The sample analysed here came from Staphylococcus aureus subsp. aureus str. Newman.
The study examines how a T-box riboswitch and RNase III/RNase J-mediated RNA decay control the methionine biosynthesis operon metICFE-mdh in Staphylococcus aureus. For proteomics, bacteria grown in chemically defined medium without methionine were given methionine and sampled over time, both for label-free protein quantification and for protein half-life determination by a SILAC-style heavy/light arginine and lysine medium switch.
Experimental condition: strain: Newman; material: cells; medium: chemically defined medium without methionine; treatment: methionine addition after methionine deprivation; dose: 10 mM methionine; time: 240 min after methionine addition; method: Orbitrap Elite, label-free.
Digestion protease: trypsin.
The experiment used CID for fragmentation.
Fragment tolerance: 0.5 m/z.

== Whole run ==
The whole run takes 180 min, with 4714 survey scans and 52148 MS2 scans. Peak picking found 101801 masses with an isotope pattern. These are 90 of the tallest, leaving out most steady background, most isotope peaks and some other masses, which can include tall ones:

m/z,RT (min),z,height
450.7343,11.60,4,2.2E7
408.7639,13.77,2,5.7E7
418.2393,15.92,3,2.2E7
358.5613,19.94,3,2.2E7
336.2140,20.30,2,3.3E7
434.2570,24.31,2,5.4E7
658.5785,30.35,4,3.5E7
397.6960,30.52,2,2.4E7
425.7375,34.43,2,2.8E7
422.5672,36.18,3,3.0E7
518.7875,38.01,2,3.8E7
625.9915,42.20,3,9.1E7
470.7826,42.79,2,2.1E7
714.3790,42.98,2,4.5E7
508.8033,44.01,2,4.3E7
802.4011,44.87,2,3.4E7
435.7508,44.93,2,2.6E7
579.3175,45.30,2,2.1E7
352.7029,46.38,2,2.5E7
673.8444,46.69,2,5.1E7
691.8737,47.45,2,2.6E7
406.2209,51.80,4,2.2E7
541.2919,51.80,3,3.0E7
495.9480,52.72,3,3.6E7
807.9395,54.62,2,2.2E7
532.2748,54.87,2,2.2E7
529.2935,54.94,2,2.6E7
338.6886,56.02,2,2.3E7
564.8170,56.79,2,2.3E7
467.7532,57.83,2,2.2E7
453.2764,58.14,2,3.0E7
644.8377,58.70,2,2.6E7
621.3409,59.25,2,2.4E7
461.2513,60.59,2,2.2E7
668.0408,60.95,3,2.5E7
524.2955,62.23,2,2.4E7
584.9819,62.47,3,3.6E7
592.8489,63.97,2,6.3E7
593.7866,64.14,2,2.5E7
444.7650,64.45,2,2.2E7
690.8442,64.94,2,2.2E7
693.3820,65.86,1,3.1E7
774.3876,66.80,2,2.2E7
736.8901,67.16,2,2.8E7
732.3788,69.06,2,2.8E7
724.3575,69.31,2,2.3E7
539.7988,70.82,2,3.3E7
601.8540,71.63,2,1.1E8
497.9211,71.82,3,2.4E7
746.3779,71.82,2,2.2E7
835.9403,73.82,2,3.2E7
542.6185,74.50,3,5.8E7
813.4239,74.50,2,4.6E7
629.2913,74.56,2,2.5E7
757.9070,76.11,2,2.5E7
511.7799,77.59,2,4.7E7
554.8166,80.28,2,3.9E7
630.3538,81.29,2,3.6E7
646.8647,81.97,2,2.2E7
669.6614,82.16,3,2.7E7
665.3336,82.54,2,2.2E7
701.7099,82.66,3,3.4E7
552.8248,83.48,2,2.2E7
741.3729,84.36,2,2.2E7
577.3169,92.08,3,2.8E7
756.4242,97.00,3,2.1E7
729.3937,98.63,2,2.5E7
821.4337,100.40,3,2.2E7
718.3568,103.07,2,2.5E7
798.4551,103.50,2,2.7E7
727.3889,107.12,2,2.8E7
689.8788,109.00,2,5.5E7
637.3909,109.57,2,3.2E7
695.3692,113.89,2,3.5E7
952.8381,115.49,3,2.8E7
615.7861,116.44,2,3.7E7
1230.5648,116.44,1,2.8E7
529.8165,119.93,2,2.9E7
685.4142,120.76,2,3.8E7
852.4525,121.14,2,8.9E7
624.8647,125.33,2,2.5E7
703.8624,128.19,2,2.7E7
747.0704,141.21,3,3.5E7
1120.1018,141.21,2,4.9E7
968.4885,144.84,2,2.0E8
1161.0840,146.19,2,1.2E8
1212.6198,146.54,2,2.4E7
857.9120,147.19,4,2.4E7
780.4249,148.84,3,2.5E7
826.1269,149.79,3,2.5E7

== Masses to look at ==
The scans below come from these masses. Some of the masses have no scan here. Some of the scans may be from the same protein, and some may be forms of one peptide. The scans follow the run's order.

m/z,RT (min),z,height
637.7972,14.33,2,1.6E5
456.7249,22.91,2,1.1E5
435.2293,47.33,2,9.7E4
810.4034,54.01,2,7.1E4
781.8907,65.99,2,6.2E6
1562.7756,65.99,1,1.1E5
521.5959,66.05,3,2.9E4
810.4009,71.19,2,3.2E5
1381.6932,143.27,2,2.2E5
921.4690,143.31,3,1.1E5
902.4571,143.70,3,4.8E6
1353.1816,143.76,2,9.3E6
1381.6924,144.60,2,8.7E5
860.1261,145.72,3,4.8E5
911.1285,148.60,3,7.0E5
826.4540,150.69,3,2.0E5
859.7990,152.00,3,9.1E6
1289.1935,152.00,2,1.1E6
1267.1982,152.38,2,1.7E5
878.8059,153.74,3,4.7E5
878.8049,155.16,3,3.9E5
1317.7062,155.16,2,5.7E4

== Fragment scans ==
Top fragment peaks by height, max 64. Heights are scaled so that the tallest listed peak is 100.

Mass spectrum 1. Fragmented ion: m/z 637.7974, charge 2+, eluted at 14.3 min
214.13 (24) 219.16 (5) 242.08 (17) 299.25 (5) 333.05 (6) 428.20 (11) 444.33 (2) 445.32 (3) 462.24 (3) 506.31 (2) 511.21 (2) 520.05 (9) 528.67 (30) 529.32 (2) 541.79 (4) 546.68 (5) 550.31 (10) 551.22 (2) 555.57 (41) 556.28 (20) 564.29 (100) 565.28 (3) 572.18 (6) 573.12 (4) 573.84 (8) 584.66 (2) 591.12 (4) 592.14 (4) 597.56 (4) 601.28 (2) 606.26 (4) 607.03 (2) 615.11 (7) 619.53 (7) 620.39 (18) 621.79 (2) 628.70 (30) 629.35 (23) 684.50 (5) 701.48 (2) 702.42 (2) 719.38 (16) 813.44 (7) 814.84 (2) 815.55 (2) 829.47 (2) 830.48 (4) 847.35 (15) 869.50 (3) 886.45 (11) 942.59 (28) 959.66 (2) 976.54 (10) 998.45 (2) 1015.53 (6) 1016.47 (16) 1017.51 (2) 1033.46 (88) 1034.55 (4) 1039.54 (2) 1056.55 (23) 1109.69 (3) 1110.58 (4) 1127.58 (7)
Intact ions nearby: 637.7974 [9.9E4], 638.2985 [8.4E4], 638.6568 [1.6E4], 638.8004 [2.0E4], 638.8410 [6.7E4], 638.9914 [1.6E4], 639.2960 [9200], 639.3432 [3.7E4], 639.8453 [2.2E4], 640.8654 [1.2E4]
Likeliest peptide: (cam)-AIGEQKEENAE
Estimated confidence: likely, 75%
Could also be: none
Fragment annotation: 564.29 (b10^2+), 1033.46 (y9), 628.70 (prec-18^2+), 942.59 (b8), 214.13 (a2), 1056.55 (b9), 556.28 (b5), 242.08 (b2), 719.38 (y6), 1016.47 (y9-17), 847.35 (y7), 428.20 (b4), 976.54 (y8), 573.84 (y10^2+), 813.44 (b7), 1127.58 (b10), 333.05 (y3), 1015.53 (y9-18), 219.16 (y2), 684.50 (b6), 299.25 (b3), 1034.55 (y9 isotope), 1110.58 (b10-17), 1109.69 (b10-18), 462.24 (y4), 829.47 (y7-18), 1039.54 (b9-17), 1017.51 (y9-17 isotope)

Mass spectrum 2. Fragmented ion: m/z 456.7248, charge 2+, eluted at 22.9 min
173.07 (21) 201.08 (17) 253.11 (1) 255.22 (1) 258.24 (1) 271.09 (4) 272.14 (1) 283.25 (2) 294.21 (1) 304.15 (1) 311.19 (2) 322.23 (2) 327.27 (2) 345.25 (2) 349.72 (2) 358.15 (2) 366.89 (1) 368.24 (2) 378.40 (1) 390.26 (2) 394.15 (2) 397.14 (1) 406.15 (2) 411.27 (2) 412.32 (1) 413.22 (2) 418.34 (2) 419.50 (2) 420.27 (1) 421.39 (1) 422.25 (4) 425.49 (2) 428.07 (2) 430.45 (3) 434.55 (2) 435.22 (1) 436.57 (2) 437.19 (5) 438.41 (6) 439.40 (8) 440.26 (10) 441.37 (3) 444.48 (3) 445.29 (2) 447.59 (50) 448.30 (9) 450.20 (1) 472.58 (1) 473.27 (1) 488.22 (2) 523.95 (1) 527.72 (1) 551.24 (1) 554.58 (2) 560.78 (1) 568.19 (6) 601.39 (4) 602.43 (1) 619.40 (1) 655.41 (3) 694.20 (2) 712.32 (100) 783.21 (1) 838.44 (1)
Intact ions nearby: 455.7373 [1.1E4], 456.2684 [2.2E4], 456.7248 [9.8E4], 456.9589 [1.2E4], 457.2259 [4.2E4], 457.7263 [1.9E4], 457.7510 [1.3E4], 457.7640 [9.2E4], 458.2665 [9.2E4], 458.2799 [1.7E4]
Likeliest peptide: TVGSLPSHD
Estimated confidence: near certain, 99%
Could also be: none
Fragment annotation: 712.32 (y7), 447.59 (prec-18^2+), 173.07 (a2), 201.08 (b2), 440.26 (b5-18), 568.19 (y5), 437.19 (y4-18), 271.09 (y2), 441.37 (b5-18 isotope), 655.41 (y6), 358.15 (y3)

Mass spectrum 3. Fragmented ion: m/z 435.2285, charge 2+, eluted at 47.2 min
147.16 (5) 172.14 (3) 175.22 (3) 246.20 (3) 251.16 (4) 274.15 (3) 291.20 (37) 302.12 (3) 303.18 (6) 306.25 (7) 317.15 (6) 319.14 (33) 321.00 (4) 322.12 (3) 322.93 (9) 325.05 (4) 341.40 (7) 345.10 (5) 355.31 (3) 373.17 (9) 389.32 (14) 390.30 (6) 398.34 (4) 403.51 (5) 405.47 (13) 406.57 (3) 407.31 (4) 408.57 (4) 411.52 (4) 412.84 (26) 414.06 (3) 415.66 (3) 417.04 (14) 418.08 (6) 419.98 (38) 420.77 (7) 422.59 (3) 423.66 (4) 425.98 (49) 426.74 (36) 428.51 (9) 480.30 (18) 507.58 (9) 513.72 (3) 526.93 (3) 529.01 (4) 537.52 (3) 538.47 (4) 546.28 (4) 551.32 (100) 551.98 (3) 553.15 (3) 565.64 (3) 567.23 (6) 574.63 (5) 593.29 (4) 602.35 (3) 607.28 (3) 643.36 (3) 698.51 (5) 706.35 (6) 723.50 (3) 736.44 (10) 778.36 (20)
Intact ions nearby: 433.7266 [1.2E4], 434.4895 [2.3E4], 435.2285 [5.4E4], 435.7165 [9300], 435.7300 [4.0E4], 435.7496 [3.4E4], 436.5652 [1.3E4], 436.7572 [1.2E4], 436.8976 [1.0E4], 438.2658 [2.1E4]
Likeliest peptide: (cam)-NFAYAVK
Estimated confidence: likely, 70%
Could also be: none
Fragment annotation: 551.32 (y5), 425.98 (prec-18^2+), 291.20 (a2), 319.14 (b2), 480.30 (y4), 373.17 (b3-17), 706.35 (b6-17), 317.15 (y3), 147.16 (y1), 302.12 (b2-17), 723.50 (b6), 607.28 (b5-17), 172.14 (b1), 246.20 (y2)

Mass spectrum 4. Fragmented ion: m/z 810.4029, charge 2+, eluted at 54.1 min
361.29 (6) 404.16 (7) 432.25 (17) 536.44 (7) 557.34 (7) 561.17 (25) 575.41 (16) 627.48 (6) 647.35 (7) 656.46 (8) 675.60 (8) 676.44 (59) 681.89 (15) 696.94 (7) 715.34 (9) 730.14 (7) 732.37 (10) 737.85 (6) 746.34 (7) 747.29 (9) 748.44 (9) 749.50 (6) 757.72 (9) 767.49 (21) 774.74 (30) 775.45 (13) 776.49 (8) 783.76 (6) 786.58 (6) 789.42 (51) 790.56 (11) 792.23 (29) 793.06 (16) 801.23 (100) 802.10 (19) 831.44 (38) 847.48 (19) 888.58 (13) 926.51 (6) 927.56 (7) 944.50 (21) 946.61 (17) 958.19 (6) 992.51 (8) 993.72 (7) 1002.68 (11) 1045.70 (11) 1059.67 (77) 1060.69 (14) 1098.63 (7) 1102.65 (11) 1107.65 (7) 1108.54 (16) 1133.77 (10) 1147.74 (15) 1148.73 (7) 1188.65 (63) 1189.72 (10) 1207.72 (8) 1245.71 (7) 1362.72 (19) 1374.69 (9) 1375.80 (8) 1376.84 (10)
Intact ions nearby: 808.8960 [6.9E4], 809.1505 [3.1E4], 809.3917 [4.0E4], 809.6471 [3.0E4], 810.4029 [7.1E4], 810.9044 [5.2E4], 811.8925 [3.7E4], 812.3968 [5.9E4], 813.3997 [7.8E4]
Likeliest peptide: (cam)-SGVMEGNVITAEEVK
Estimated confidence: toss-up, 60%
Could also be: SGVM(cam)EGNVITAEEVK - long shot, 15%
Fragment annotation (first sequence): 801.23 (prec-18^2+), 1059.67 (y10), 1188.65 (y11), 676.44 (y6), 789.42 (y7), 831.44 (b8), 561.17 (b5), 944.50 (b9), 432.25 (b4), 575.41 (y5), 1060.69 (y10 isotope), 888.58 (y8), 790.56 (y7 isotope), 1045.70 (b10), 1002.68 (y9), 732.37 (b7), 1189.72 (y11 isotope), 715.34 (b7-17), 1374.69 (b13), 1375.80 (b13 isotope), 927.56 (b9-17), 1098.63 (b11-18), 1245.71 (b12), 557.34 (y5-18), 404.16 (a4), 926.51 (b9-18)

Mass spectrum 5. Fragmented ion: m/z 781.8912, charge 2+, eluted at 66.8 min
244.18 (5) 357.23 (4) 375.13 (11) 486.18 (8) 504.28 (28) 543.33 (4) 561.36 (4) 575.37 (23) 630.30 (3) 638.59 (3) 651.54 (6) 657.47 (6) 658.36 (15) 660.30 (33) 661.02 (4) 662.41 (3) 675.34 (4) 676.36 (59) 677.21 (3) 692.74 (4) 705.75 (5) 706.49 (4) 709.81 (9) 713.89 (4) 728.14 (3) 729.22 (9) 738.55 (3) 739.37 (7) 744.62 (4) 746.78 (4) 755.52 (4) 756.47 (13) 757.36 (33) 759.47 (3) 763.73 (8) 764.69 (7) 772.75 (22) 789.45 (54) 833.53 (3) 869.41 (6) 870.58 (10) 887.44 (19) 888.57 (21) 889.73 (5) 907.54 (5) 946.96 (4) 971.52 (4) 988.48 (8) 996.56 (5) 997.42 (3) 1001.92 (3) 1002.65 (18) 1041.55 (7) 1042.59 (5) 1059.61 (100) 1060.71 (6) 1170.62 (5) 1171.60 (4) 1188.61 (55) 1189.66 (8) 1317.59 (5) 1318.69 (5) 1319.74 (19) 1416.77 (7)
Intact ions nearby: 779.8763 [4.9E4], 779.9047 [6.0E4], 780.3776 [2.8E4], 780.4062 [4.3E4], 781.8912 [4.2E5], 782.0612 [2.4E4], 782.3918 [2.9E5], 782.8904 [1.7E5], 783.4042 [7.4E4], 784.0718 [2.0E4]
Likeliest peptide: SGVMEGNVITAEEVK
Estimated confidence: near certain, 99%
Could also be: none
Fragment annotation: 1059.61 (y10), 676.36 (y6), 1188.61 (y11), 789.45 (y7), 660.30 (y12^2+), 757.36 (b8-17), 504.28 (b5 or y4), 575.37 (y5), 772.75 (prec-18^2+), 888.57 (y8), 887.44 (b9), 1319.74 (y12), 1002.65 (y9), 658.36 (y6-18 or b7-17), 756.47 (b8-18), 375.13 (b4 or y3), 870.58 (y8-18), 709.81 (y13^2+), 988.48 (b10), 1189.66 (y11 isotope), 1416.77 (b14), 1060.71 (y10 isotope), 869.41 (b9-18), 244.18 (b3), 1317.59 (b13), 1318.69 (b13 isotope), 889.73 (y8 isotope), 675.34 (b7), 971.52 (b10-17), 561.36 (b6), 543.33 (b6-18), 677.21 (y6 isotope), 738.55 (y14^2+)

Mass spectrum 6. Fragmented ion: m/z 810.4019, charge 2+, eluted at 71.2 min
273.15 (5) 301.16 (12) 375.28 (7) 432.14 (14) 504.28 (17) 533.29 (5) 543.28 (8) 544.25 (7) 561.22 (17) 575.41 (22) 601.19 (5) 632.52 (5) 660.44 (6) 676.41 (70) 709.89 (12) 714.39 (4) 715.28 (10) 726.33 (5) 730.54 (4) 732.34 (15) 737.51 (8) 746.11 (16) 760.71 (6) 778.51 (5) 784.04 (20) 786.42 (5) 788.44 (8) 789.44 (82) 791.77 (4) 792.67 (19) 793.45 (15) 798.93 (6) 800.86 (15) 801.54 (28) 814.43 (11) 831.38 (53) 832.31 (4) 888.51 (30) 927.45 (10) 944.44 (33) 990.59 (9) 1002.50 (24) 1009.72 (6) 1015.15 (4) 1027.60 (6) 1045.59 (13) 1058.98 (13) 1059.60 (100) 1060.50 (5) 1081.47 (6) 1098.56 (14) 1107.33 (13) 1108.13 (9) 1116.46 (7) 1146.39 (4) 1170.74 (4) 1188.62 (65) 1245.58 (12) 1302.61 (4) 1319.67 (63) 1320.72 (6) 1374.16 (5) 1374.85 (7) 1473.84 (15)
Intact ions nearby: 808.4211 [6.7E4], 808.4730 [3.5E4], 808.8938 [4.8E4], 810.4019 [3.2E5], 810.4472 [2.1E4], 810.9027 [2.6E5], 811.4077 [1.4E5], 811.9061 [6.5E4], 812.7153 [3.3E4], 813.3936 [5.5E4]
Compared with scan 5, this peptide measures about 57.02 Da heavier. Recurring here: scan 5's y7, y8, y9, y10, y11, y12, y12^2+ and y13^2+. Shifted by that mass: that scan's b3 to 301.16, b7 to 732.34, b9 to 944.44, b10 to 1045.59, b14 to 1473.84.
Likeliest peptide: (cam)-SGVMEGNVITAEEVK
Estimated confidence: likely, 65%
Could also be: none
Fragment annotation: 1059.60 (y10), 789.44 (y7), 676.41 (y6), 1188.62 (y11), 1319.67 (y12), 831.38 (b8), 944.44 (b9), 888.51 (y8), 801.54 (prec-18^2+), 1002.50 (y9), 575.41 (y5), 561.22 (b5), 504.28 (y4), 732.34 (b7), 1473.84 (b14), 432.14 (b4), 1098.56 (b11-18), 1045.59 (b10), 1245.58 (b12), 709.89 (y13^2+), 301.16 (b3), 814.43 (b8-17), 715.28 (b7-17), 927.45 (b9-17), 543.28 (b5-18), 1116.46 (b11), 375.28 (y3), 1320.72 (y12 isotope), 1027.60 (b10-18), 660.44 (y12^2+), 1060.50 (y10 isotope), 273.15 (a3), 533.29 (a5), 1302.61 (y12-17), 832.31 (b8 isotope), 714.39 (b7-18), 1170.74 (y11-18)

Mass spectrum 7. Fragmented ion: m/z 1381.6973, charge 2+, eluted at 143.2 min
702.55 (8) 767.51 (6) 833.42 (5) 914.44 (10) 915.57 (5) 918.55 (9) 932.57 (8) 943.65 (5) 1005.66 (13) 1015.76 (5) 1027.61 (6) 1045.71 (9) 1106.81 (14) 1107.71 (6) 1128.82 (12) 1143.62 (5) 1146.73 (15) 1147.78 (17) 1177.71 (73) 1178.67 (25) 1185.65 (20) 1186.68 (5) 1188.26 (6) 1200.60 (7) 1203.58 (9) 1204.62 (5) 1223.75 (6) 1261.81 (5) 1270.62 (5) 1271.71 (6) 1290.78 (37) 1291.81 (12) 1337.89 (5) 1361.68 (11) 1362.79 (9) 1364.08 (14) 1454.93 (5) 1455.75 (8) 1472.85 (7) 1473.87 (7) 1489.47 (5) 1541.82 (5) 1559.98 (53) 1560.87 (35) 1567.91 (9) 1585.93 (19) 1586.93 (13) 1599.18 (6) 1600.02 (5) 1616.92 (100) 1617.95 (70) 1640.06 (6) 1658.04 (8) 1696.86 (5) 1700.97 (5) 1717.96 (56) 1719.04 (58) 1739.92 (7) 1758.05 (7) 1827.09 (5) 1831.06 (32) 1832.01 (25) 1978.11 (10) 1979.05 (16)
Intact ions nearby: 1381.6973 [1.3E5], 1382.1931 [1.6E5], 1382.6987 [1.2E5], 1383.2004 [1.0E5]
Likeliest peptide: AGIEGLDEFLTGPTAIATSSED(cam)AVAAAK
Estimated confidence: long shot, 25%
Could also be: AGIEGLDEFLTGPTAIATSSE(cam)DAVAAAK - long shot, 10%; AGIEGLDEFLTGPTAIATSSEDAVAAAK(cam) - long shot, 5%
Fragment annotation (first sequence): 1616.92 (y17), 1177.71 (y12), 1617.95 (y17 isotope), 1719.04 (y18 isotope), 1717.96 (y18), 1559.98 (y16), 1290.78 (y13), 1560.87 (y16 isotope), 1831.06 (y19), 1178.67 (y12 isotope), 1832.01 (y19 isotope), 1185.65 (b12-18), 1585.93 (b16), 1146.73 (b11), 1106.81 (y11), 1005.66 (y10), 1586.93 (b16 isotope), 1291.81 (y13 isotope), 1128.82 (b11-18), 1361.68 (y14), 914.44 (b9-18), 1978.11 (y20), 1567.91 (b16-18), 1045.71 (b10), 918.55 (y9), 1362.79 (y14 isotope), 1203.58 (b12), 932.57 (b9), 702.55 (y7), 1758.05 (b18), 1473.87 (b15 isotope), 1739.92 (b18-18), 1472.85 (b15), 1107.71 (y11 isotope), 1027.61 (b10-18), 767.51 (b8-18), 1204.62 (b12 isotope), 1541.82 (y16-18), 1700.97 (y18-17), 1454.93 (b15-18), 1827.09 (b19-18)

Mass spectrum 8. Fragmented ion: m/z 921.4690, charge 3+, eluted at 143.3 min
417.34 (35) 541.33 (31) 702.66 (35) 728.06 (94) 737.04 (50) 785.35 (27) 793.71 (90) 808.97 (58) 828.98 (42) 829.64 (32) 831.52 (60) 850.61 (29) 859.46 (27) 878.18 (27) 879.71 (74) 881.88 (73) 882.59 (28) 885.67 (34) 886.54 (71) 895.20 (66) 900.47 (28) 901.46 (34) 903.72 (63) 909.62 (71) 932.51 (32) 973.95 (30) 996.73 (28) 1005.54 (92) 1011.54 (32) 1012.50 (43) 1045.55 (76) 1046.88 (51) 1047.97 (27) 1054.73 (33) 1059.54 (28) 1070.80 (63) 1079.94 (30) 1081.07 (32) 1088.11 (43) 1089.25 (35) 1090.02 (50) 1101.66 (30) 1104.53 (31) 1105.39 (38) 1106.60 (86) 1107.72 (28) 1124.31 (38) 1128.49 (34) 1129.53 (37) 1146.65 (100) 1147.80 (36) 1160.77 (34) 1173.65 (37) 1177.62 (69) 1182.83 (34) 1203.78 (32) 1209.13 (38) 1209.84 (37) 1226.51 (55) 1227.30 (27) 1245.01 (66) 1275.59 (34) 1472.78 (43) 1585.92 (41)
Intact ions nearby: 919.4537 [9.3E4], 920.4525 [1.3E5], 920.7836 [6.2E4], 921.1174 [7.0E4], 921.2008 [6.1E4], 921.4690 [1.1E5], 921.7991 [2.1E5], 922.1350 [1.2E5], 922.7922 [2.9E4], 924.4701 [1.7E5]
Likeliest peptide: AGIEGLDEFLTGPTAIATSSEDAVAAAK(cam)
Estimated confidence: long shot, 35%
Could also be: none
Fragment annotation: 1146.65 (b11), 728.06 (b15-18^2+), 1005.54 (y10), 793.71 (b16^2+), 1106.60 (y11), 1045.55 (b10), 879.71 (b18^2+), 1177.62 (y12), 1245.01 (b26^2+), 831.52 (y8), 808.97 (y17^2+), 737.04 (b15^2+), 1472.78 (b15), 828.98 (b17^2+), 1585.92 (b16), 1124.31 (b23^2+), 1209.13 (b25^2+), 1173.65 (b24^2+), 1147.80 (b11 isotope), 417.34 (y4), 932.51 (b9), 1203.78 (b12), 541.33 (b6), 850.61 (y18-18^2+), 900.47 (y9-18), 1107.72 (y11 isotope), 785.35 (b8), 859.46 (y18^2+)

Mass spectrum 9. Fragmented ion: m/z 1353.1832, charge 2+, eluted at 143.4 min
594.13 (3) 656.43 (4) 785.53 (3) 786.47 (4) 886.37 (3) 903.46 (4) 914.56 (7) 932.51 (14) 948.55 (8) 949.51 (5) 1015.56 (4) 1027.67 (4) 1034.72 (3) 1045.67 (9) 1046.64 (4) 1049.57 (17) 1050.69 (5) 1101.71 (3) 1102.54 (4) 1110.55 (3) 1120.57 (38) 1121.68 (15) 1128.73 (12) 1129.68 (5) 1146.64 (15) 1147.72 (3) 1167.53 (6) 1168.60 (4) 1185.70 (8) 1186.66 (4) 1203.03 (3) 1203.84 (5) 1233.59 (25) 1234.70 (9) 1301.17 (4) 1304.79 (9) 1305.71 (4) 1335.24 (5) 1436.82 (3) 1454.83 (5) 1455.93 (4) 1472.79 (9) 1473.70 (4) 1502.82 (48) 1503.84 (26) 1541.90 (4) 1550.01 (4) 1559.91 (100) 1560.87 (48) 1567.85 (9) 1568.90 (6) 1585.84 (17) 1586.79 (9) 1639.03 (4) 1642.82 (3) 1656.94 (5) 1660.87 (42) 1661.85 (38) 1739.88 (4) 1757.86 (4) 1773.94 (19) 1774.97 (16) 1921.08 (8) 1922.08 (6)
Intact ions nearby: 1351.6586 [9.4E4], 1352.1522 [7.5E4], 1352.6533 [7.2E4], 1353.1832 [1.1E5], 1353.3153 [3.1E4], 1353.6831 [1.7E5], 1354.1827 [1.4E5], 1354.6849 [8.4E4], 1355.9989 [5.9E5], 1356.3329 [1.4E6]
Likeliest peptide: AGIEGLDEFLTGPTAIATSSEDAVAAAK
Estimated confidence: very likely, 90%
Could also be: none
Fragment annotation: 1559.91 (y17), 1560.87 (y17 isotope), 1502.82 (y16), 1660.87 (y18), 1661.85 (y18 isotope), 1120.57 (y12), 1503.84 (y16 isotope), 1233.59 (y13), 1773.94 (y19), 1585.84 (b16), 1049.57 (y11), 1774.97 (y19 isotope), 1146.64 (b11), 1121.68 (y12 isotope), 932.51 (b9), 1128.73 (b11-18), 1234.70 (y13 isotope), 1586.79 (b16 isotope), 1472.79 (b15), 1045.67 (b10), 1304.79 (y14), 1567.85 (b16-18), 1921.08 (y20), 1185.70 (b12-18), 948.55 (y10), 914.56 (b9-18), 1922.08 (y20 isotope), 1568.90 (b16-18 isotope), 1129.68 (b11-18 isotope), 949.51 (y10 isotope), 1454.83 (b15-18), 1656.94 (b17), 1050.69 (y11 isotope), 1639.03 (b17-18), 1027.67 (b10-18), 1305.71 (y14 isotope), 1739.88 (b18-18), 1102.54 (y12-18), 1757.86 (b18), 1046.64 (b10 isotope), 1455.93 (b15-18 isotope), 1541.90 (y17-18), 656.43 (b7), 1473.70 (b15 isotope), 1642.82 (y18-18), 1147.72 (b11 isotope), 785.53 (b8)

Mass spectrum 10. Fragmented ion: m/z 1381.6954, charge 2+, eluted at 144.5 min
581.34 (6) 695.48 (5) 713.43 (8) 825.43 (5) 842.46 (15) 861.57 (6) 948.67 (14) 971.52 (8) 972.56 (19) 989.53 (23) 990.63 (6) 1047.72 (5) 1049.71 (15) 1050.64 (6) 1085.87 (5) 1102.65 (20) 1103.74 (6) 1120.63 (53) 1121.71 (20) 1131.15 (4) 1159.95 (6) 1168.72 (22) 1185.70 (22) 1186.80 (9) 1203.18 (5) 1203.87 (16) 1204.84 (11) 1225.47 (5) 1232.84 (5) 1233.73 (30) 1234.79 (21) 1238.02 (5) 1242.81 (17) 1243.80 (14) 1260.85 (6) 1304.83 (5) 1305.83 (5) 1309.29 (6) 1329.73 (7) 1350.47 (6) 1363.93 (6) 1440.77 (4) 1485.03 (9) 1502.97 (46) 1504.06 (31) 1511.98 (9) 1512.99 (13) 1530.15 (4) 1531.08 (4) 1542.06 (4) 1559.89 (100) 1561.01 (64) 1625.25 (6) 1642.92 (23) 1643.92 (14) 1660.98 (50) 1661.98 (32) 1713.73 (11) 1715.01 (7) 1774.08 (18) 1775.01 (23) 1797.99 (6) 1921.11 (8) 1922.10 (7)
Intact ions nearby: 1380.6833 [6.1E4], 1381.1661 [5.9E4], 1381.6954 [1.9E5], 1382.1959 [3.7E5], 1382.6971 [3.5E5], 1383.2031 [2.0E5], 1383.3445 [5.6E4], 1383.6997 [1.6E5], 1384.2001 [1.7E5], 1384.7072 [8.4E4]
Likeliest peptide: unknown

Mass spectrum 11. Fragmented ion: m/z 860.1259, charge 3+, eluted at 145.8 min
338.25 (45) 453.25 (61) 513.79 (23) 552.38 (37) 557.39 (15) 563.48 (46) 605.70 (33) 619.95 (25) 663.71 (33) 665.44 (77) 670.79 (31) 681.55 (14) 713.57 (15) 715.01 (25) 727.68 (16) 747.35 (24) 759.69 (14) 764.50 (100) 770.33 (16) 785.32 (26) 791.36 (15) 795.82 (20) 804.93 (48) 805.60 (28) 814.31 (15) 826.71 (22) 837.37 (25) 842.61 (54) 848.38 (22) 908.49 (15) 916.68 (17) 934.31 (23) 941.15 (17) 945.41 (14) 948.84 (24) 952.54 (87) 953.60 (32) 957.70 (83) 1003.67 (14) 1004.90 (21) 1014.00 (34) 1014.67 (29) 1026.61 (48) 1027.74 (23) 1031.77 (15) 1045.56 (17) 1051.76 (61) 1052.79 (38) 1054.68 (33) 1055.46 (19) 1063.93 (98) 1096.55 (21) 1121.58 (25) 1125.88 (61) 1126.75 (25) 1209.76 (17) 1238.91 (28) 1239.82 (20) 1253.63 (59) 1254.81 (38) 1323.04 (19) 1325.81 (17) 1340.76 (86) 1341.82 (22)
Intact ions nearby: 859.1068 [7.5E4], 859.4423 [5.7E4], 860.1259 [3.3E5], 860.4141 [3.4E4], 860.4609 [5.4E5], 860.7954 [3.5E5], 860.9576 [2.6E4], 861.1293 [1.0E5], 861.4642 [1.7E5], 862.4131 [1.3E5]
Likeliest peptide: KQLVDEIAEVLSN(deam)SVSTVIVDYR
Estimated confidence: very likely, 95%
Could also be: none
Fragment annotation: 764.50 (y6), 1063.93 (b20^2+), 952.54 (y8), 1340.76 (y12), 957.70 (b18^2+), 665.44 (y5), 453.25 (y3), 1051.76 (y9), 1253.63 (y11), 1026.61 (b9), 563.48 (b10^2+), 338.25 (y2), 1052.79 (y9 isotope), 1254.81 (y11 isotope), 552.38 (y4), 1014.00 (b19^2+), 1054.68 (b20-18^2+), 663.71 (b12^2+), 953.60 (y8 isotope), 670.79 (y12^2+), 1238.91 (b11), 619.95 (b11^2+), 1121.58 (b21^2+ or y10-17), 1027.74 (b9 isotope), 513.79 (b9^2+), 1341.82 (y12 isotope), 1239.82 (b11 isotope), 1325.81 (b12), 727.68 (y13^2+), 814.31 (b15^2+), 713.57 (b6)

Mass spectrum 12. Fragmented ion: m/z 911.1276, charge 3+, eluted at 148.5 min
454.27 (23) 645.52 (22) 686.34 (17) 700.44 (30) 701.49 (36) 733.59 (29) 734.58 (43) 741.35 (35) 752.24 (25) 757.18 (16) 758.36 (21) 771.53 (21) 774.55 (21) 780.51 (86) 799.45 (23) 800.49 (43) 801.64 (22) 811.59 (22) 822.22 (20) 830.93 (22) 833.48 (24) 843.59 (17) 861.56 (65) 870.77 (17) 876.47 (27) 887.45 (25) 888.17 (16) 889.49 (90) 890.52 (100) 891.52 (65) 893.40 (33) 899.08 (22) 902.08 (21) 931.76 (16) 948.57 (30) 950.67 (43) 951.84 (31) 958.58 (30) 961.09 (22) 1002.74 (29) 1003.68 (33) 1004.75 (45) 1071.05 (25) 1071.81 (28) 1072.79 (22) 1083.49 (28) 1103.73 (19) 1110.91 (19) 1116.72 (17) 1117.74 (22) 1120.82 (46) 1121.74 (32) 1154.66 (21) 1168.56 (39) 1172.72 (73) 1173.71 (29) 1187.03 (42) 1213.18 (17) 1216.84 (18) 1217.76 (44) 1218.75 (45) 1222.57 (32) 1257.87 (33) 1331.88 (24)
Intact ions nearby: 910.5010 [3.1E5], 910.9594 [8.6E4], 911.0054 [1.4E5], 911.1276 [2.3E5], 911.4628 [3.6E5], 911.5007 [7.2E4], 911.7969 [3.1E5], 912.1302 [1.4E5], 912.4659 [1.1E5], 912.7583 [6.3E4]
Likeliest peptide: (+26)-AGIEGLDEFLTGPTAIATSSEDAVAAAK
Estimated confidence: long shot, 35%
Could also be: none
Fragment annotation: 780.51 (y17^2+), 1172.72 (b11), 861.56 (y9), 1120.82 (y12), 1187.03 (b24^2+), 1168.56 (y24^2+), 1257.87 (b26^2+), 1121.74 (y12 isotope), 1222.57 (b25^2+), 948.57 (y10), 958.58 (b9), 1173.71 (b11 isotope), 1071.81 (b10), 1083.49 (y22^2+), 752.24 (y16^2+), 887.45 (y19^2+), 454.27 (b5), 1072.79 (b10 isotope), 645.52 (y7), 961.09 (y20^2+), 830.93 (y18^2+), 811.59 (b8), 774.55 (y8), 1154.66 (b11-18), 1103.73 (y12-17), 843.59 (y9-18), 1213.18 (b25-18^2+)

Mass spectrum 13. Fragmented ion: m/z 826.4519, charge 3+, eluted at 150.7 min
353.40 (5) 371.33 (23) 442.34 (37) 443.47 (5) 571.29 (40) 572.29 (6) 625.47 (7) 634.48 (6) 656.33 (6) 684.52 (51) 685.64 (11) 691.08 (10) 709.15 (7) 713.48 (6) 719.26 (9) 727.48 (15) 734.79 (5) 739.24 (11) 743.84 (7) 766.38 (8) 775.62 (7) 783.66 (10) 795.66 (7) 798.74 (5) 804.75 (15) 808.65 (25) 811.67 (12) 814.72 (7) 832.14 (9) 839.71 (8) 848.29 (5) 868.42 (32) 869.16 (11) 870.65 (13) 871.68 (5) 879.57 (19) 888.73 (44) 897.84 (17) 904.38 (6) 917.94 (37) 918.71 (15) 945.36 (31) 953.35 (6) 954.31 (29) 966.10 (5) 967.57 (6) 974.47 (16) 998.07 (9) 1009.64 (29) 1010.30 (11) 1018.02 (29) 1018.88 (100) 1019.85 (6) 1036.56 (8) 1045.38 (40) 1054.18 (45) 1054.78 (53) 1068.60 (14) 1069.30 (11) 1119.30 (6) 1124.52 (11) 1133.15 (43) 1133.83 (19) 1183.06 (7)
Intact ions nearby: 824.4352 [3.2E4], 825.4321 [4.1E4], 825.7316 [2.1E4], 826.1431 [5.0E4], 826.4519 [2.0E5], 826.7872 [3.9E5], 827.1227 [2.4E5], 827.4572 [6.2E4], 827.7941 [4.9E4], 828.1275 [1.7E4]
Likeliest peptide: TVGSLPSHDGLVSMLLSVLQ(deam)APVR
Estimated confidence: very likely, 90%
Could also be: none
Fragment annotation: 1018.88 (b20^2+), 684.52 (y6), 1054.18 (b21^2+), 888.73 (b18-18^2+), 1045.38 (b21-18^2+), 571.29 (y5), 442.34 (y4), 945.36 (b19-18^2+), 1009.64 (b20-18^2+), 954.31 (b19^2+), 371.33 (y3), 897.84 (b18^2+), 804.75 (b16^2+), 870.65 (y8), 685.64 (y6 isotope), 739.24 (b15-18^2+), 783.66 (y7), 1036.56 (a11), 795.66 (b16-18^2+), 572.29 (y5 isotope), 871.68 (y8 isotope), 848.29 (b17^2+), 443.47 (y4 isotope)

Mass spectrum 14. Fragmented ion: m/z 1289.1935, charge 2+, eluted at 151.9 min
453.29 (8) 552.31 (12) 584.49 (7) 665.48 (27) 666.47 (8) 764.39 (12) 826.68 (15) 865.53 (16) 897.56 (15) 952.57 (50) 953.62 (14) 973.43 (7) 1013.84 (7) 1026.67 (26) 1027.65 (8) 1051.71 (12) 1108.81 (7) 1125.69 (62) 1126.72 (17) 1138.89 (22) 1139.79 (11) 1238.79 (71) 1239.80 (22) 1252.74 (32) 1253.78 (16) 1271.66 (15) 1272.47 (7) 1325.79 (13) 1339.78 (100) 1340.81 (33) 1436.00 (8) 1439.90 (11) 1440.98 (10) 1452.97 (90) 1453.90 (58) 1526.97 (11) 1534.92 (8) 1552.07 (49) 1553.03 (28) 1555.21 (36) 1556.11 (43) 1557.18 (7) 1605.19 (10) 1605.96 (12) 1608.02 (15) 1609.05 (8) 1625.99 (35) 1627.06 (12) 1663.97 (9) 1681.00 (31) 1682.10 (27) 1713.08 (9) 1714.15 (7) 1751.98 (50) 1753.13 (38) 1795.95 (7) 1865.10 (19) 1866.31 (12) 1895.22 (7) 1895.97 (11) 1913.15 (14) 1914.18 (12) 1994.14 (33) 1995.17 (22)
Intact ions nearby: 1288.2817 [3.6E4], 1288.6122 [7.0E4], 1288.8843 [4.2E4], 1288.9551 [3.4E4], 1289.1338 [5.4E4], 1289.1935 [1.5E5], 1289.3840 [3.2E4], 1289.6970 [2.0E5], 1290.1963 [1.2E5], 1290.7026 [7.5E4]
Compared with scan 11, this peptide measures about 0.98 Da lighter. Recurring here: scan 11's b12, b19^2+, y3, y4, y5, y6, y8 and y9.
Likeliest peptide: KQLVDEIAEVLSNSVSTVIVDYR
Estimated confidence: near certain, 99%
Could also be: none
Fragment annotation: 1339.78 (y12), 1452.97 (y13), 1238.79 (b11), 1125.69 (b10), 1453.90 (y13 isotope), 952.57 (y8), 1751.98 (y16), 1552.07 (y14), 1753.13 (y16 isotope), 1625.99 (b15), 1340.81 (y12 isotope), 1994.14 (y18), 1252.74 (y11), 1681.00 (y15), 1553.03 (y14 isotope), 1682.10 (y15 isotope), 665.48 (y5), 1026.67 (b9), 1138.89 (y10), 1995.17 (y18 isotope), 1239.80 (b11 isotope), 1865.10 (y17), 1126.72 (b10 isotope), 865.53 (y7), 1253.78 (y11 isotope), 826.68 (b7), 897.56 (b8), 1608.02 (b15-18), 1913.15 (b18), 953.62 (y8 isotope), 1325.79 (b12), 764.39 (y6), 1627.06 (b15 isotope), 552.31 (y4), 1051.71 (y9), 1914.18 (b18 isotope), 1439.90 (b13), 1139.79 (y10 isotope), 1526.97 (b14), 1440.98 (b13 isotope), 1713.08 (b16), 1663.97 (y15-17), 453.29 (y3), 666.47 (y5 isotope), 1027.65 (b9 isotope), 1534.92 (y14-17), 1013.84 (b19^2+), 1108.81 (b10-17), 1714.15 (b16 isotope), 1795.95 (b17-18), 584.49 (b5), 1895.22 (b18-18)

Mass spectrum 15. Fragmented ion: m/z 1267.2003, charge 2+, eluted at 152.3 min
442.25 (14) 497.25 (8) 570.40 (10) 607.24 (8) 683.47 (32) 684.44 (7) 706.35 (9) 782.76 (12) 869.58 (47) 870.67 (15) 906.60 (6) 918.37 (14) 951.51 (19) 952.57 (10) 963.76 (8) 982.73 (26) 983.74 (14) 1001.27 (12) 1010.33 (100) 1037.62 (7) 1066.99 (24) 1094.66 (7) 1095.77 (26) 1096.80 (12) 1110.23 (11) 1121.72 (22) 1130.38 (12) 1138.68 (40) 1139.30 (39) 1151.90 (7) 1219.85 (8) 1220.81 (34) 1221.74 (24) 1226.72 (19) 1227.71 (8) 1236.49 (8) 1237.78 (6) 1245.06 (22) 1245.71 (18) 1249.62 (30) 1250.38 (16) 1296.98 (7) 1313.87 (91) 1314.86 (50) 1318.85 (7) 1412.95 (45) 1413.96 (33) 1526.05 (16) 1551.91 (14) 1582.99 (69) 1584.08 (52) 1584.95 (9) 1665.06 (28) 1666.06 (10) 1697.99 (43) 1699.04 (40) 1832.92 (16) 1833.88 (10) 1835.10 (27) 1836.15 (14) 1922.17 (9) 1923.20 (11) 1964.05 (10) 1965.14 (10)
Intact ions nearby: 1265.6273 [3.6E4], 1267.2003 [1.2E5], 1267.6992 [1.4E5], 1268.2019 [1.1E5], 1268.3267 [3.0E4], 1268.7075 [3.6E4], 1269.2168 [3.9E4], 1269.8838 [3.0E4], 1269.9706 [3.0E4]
Likeliest peptide: (cam)-TVGSLPSHDGLVSMLLSVLQAPVR
Estimated confidence: likely, 65%
Could also be: none
Fragment annotation: 1010.33 (y19^2+), 1313.87 (y12), 1582.99 (y15), 1584.08 (y15 isotope), 1314.86 (y12 isotope), 869.58 (y8), 1412.95 (y13), 1697.99 (y16), 1699.04 (y16 isotope), 1138.68 (y22^2+), 1220.81 (b12), 1413.96 (y13 isotope), 683.47 (y6), 1665.06 (b16), 1835.10 (y17), 1095.77 (y10), 982.73 (y9), 1221.74 (b12 isotope), 1066.99 (y20^2+), 1121.72 (b11), 951.51 (b9), 1226.72 (y11), 1526.05 (y14), 870.67 (y8 isotope), 1836.15 (y17 isotope), 1551.91 (b15), 918.37 (y17^2+), 442.25 (y4), 983.74 (y9 isotope), 1001.27 (y19-18^2+), 1096.80 (y10 isotope), 1923.20 (y18 isotope), 1110.23 (y21^2+), 1666.06 (b16 isotope), 1965.14 (b19 isotope), 1964.05 (b19), 952.57 (b9 isotope), 570.40 (y5), 1922.17 (y18), 1227.71 (y11 isotope), 497.25 (b5-18), 1296.98 (y12-17), 1037.62 (b20-18^2+), 684.44 (y6 isotope)

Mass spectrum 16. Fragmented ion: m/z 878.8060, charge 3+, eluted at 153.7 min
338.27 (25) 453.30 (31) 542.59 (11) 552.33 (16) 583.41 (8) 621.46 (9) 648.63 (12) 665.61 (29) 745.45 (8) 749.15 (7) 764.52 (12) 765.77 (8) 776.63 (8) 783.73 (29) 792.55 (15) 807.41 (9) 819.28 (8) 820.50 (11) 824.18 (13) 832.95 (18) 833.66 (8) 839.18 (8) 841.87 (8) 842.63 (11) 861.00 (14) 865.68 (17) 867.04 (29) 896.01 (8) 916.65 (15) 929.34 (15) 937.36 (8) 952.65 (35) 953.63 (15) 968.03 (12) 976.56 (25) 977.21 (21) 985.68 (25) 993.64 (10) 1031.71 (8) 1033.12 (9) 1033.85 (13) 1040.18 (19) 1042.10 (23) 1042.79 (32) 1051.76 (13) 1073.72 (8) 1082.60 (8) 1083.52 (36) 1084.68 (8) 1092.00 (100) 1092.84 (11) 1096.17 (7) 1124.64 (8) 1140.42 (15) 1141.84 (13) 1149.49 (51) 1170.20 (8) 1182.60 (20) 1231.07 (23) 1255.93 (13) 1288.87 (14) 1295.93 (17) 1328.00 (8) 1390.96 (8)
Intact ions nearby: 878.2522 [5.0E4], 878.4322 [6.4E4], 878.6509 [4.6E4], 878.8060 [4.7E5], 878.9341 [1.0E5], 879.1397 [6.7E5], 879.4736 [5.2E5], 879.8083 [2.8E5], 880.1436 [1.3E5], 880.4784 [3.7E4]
Likeliest peptide: K(cam)QLVDEIAEVLSNSVSTVIVDYR
Estimated confidence: long shot, 25%
Could also be: (cam)-KQLVDEIAEVLSNSVSTVIVDYR - long shot, 25%; KQLVD(cam)EIAEVLSNSVSTVIVDYR - long shot, 10%; KQLVDE(cam)IAEVLSNSVSTVIVDYR - long shot, 10%
Fragment annotation (first sequence): 1092.00 (b20^2+), 1149.49 (b21^2+), 1083.52 (b9), 952.65 (y8), 453.30 (y3), 665.61 (y5), 783.73 (b14-18^2+), 338.27 (y2), 976.56 (b18-18^2+), 985.68 (b18^2+), 1231.07 (b22^2+), 1042.10 (b19^2+), 1182.60 (b10), 1295.93 (b11), 865.68 (y7), 552.33 (y4), 1140.42 (b21-18^2+), 792.55 (b14^2+), 953.63 (y8 isotope), 1051.76 (y9), 648.63 (b11^2+), 764.52 (y6), 542.59 (b9^2+), 1033.12 (b19-18^2+), 841.87 (b15^2+), 1082.60 (b20-18^2+), 776.63 (y14^2+), 1084.68 (b9 isotope), 749.15 (b13^2+)

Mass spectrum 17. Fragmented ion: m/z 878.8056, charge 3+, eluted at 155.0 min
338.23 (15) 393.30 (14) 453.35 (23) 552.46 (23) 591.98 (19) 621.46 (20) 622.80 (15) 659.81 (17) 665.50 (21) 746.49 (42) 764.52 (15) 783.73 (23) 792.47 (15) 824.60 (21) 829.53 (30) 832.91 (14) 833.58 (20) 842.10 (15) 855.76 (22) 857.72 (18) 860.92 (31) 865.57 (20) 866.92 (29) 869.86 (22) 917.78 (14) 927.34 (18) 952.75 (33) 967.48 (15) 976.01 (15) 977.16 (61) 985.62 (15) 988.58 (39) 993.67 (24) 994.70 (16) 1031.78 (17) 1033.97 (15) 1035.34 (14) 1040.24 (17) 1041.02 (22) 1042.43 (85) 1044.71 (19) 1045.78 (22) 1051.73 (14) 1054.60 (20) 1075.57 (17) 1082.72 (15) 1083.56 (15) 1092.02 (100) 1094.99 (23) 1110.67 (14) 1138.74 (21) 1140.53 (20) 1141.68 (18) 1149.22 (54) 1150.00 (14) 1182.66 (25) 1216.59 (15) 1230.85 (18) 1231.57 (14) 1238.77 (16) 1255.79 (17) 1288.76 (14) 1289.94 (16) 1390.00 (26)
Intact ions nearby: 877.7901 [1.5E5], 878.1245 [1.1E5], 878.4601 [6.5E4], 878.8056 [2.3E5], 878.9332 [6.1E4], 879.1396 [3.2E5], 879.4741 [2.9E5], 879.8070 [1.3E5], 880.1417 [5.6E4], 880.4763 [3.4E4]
Likeliest peptide: (cam)-KQLVDEIAEVLSNSVSTVIVDYR
Estimated confidence: long shot, 35%
Could also be: K(cam)QLVDEIAEVLSNSVSTVIVDYR - long shot, 15%; KQLVDEIAE(cam)VLSNSVSTVIVDYR - long shot, 5%; KQLVD(cam)EIAEVLSNSVSTVIVDYR - long shot, 5%
Fragment annotation (first sequence): 1092.02 (b20^2+), 1042.43 (b19^2+), 1149.22 (b21^2+), 746.49 (y6-18), 952.75 (y8), 1182.66 (b10), 453.35 (y3), 783.73 (b14-18^2+), 552.46 (y4), 1138.74 (y10), 665.50 (y5), 865.57 (y7), 591.98 (b10^2+), 927.34 (b17-18^2+), 1230.85 (b22^2+), 764.52 (y6), 842.10 (b15^2+), 1082.72 (b20-18^2+), 338.23 (y2), 792.47 (b14^2+), 985.62 (b18^2+), 1051.73 (y9)

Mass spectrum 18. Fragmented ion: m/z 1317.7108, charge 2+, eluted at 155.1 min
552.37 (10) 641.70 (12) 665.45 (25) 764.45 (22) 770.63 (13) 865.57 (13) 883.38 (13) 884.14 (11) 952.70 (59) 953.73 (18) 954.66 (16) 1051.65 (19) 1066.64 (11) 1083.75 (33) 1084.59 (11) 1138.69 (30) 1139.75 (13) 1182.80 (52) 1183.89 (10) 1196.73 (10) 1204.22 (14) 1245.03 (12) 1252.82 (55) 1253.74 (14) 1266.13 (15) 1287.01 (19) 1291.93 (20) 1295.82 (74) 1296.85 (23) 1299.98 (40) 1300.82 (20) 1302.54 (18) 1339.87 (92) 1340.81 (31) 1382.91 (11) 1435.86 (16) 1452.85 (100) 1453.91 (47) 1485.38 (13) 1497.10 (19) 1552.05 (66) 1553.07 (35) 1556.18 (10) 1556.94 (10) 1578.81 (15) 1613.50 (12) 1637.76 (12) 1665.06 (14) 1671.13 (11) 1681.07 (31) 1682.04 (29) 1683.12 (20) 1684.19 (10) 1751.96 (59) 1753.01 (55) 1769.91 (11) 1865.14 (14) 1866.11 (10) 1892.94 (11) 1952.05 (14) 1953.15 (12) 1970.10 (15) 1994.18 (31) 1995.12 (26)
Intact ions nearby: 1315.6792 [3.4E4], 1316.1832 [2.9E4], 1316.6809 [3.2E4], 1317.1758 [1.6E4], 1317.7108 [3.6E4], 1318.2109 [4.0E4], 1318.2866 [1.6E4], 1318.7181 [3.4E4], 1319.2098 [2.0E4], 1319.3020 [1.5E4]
Likeliest peptide: KQLVD(cam)EIAEVLSNSVSTVIVDYR
Estimated confidence: long shot, 20%
Could also be: K(cam)QLVDEIAEVLSNSVSTVIVDYR - long shot, 15%; (cam)-KQLVDEIAEVLSNSVSTVIVDYR - long shot, 15%
Fragment annotation (first sequence): 1452.85 (y13), 1339.87 (y12), 1295.82 (b11), 1552.05 (y14), 1751.96 (y16), 952.70 (y8), 1252.82 (y11), 1753.01 (y16 isotope), 1182.80 (b10), 1453.91 (y13 isotope), 1553.07 (y14 isotope), 1083.75 (b9), 1681.07 (y15), 1994.18 (y18), 1340.81 (y12 isotope), 1138.69 (y10), 1682.04 (y15 isotope), 1995.12 (y18 isotope), 665.45 (y5), 1296.85 (b11 isotope), 764.45 (y6), 1051.65 (y9), 1497.10 (b13), 953.73 (y8 isotope), 1435.86 (y13-17), 1970.10 (b18), 1665.06 (b15-18), 1865.14 (y17), 1952.05 (b18-18), 1253.74 (y11 isotope), 770.63 (b6), 865.57 (y7 or b7-18), 1139.75 (y10 isotope), 1245.03 (y22-18^2+), 641.70 (b5), 1084.59 (b9 isotope), 1066.64 (b9-17), 1382.91 (b12), 1769.91 (b16), 1183.89 (b10 isotope), 1866.11 (y17 isotope), 552.37 (y4)

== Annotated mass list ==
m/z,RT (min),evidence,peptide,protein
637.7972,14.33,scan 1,(cam)-AIGEQKEENAE (uncertain),"rplJ, if the peptide is right"
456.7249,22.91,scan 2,TVGSLPSHD,rplJ
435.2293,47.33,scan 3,(cam)-NFAYAVK (uncertain),"rplJ, if the peptide is right"
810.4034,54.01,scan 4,(cam)-SGVMEGNVITAEEVK (uncertain),"rplJ, if the peptide is right"
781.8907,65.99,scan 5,SGVMEGNVITAEEVK,rplJ
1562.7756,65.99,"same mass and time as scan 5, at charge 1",SGVMEGNVITAEEVK,rplJ
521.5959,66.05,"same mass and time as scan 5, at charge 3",SGVMEGNVITAEEVK,rplJ
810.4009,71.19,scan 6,(cam)-SGVMEGNVITAEEVK (uncertain),"rplJ, if the peptide is right"
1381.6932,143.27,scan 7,AGIEGLDEFLTGPTAIATSSED(cam)AVAAAK (only a guess),"rplJ, if the peptide is right"
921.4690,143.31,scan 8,AGIEGLDEFLTGPTAIATSSEDAVAAAK(cam) (only a guess),"rplJ, if the peptide is right"
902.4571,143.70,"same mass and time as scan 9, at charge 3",AGIEGLDEFLTGPTAIATSSEDAVAAAK,rplJ
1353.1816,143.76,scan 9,AGIEGLDEFLTGPTAIATSSEDAVAAAK,rplJ
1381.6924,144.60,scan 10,unassigned,-
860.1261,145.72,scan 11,KQLVDEIAEVLSN(deam)SVSTVIVDYR,rplJ
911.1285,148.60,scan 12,(+26)-AGIEGLDEFLTGPTAIATSSEDAVAAAK (only a guess),"rplJ, if the peptide is right"
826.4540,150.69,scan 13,TVGSLPSHDGLVSMLLSVLQ(deam)APVR,rplJ
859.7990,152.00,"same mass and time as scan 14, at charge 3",KQLVDEIAEVLSNSVSTVIVDYR,rplJ
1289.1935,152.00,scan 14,KQLVDEIAEVLSNSVSTVIVDYR,rplJ
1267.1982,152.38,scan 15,(cam)-TVGSLPSHDGLVSMLLSVLQAPVR (uncertain),"rplJ, if the peptide is right"
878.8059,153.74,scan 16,K(cam)QLVDEIAEVLSNSVSTVIVDYR (only a guess),"rplJ, if the peptide is right"
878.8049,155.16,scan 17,(cam)-KQLVDEIAEVLSNSVSTVIVDYR (only a guess),"rplJ, if the peptide is right"
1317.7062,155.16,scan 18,KQLVD(cam)EIAEVLSNSVSTVIVDYR (only a guess),"rplJ, if the peptide is right"

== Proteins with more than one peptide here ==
- Scans 2, 5, 9, 11, 13 and 14: 5 peptides of Large ribosomal subunit protein uL10 (rplJ, A6QEJ1). These scans cover residues 9-31, 67-94 and 110-148 of its 166 residues. Scans 1, 3, 4, 6, 7, 8, 12, 15, 16, 17 and 18 may belong here too.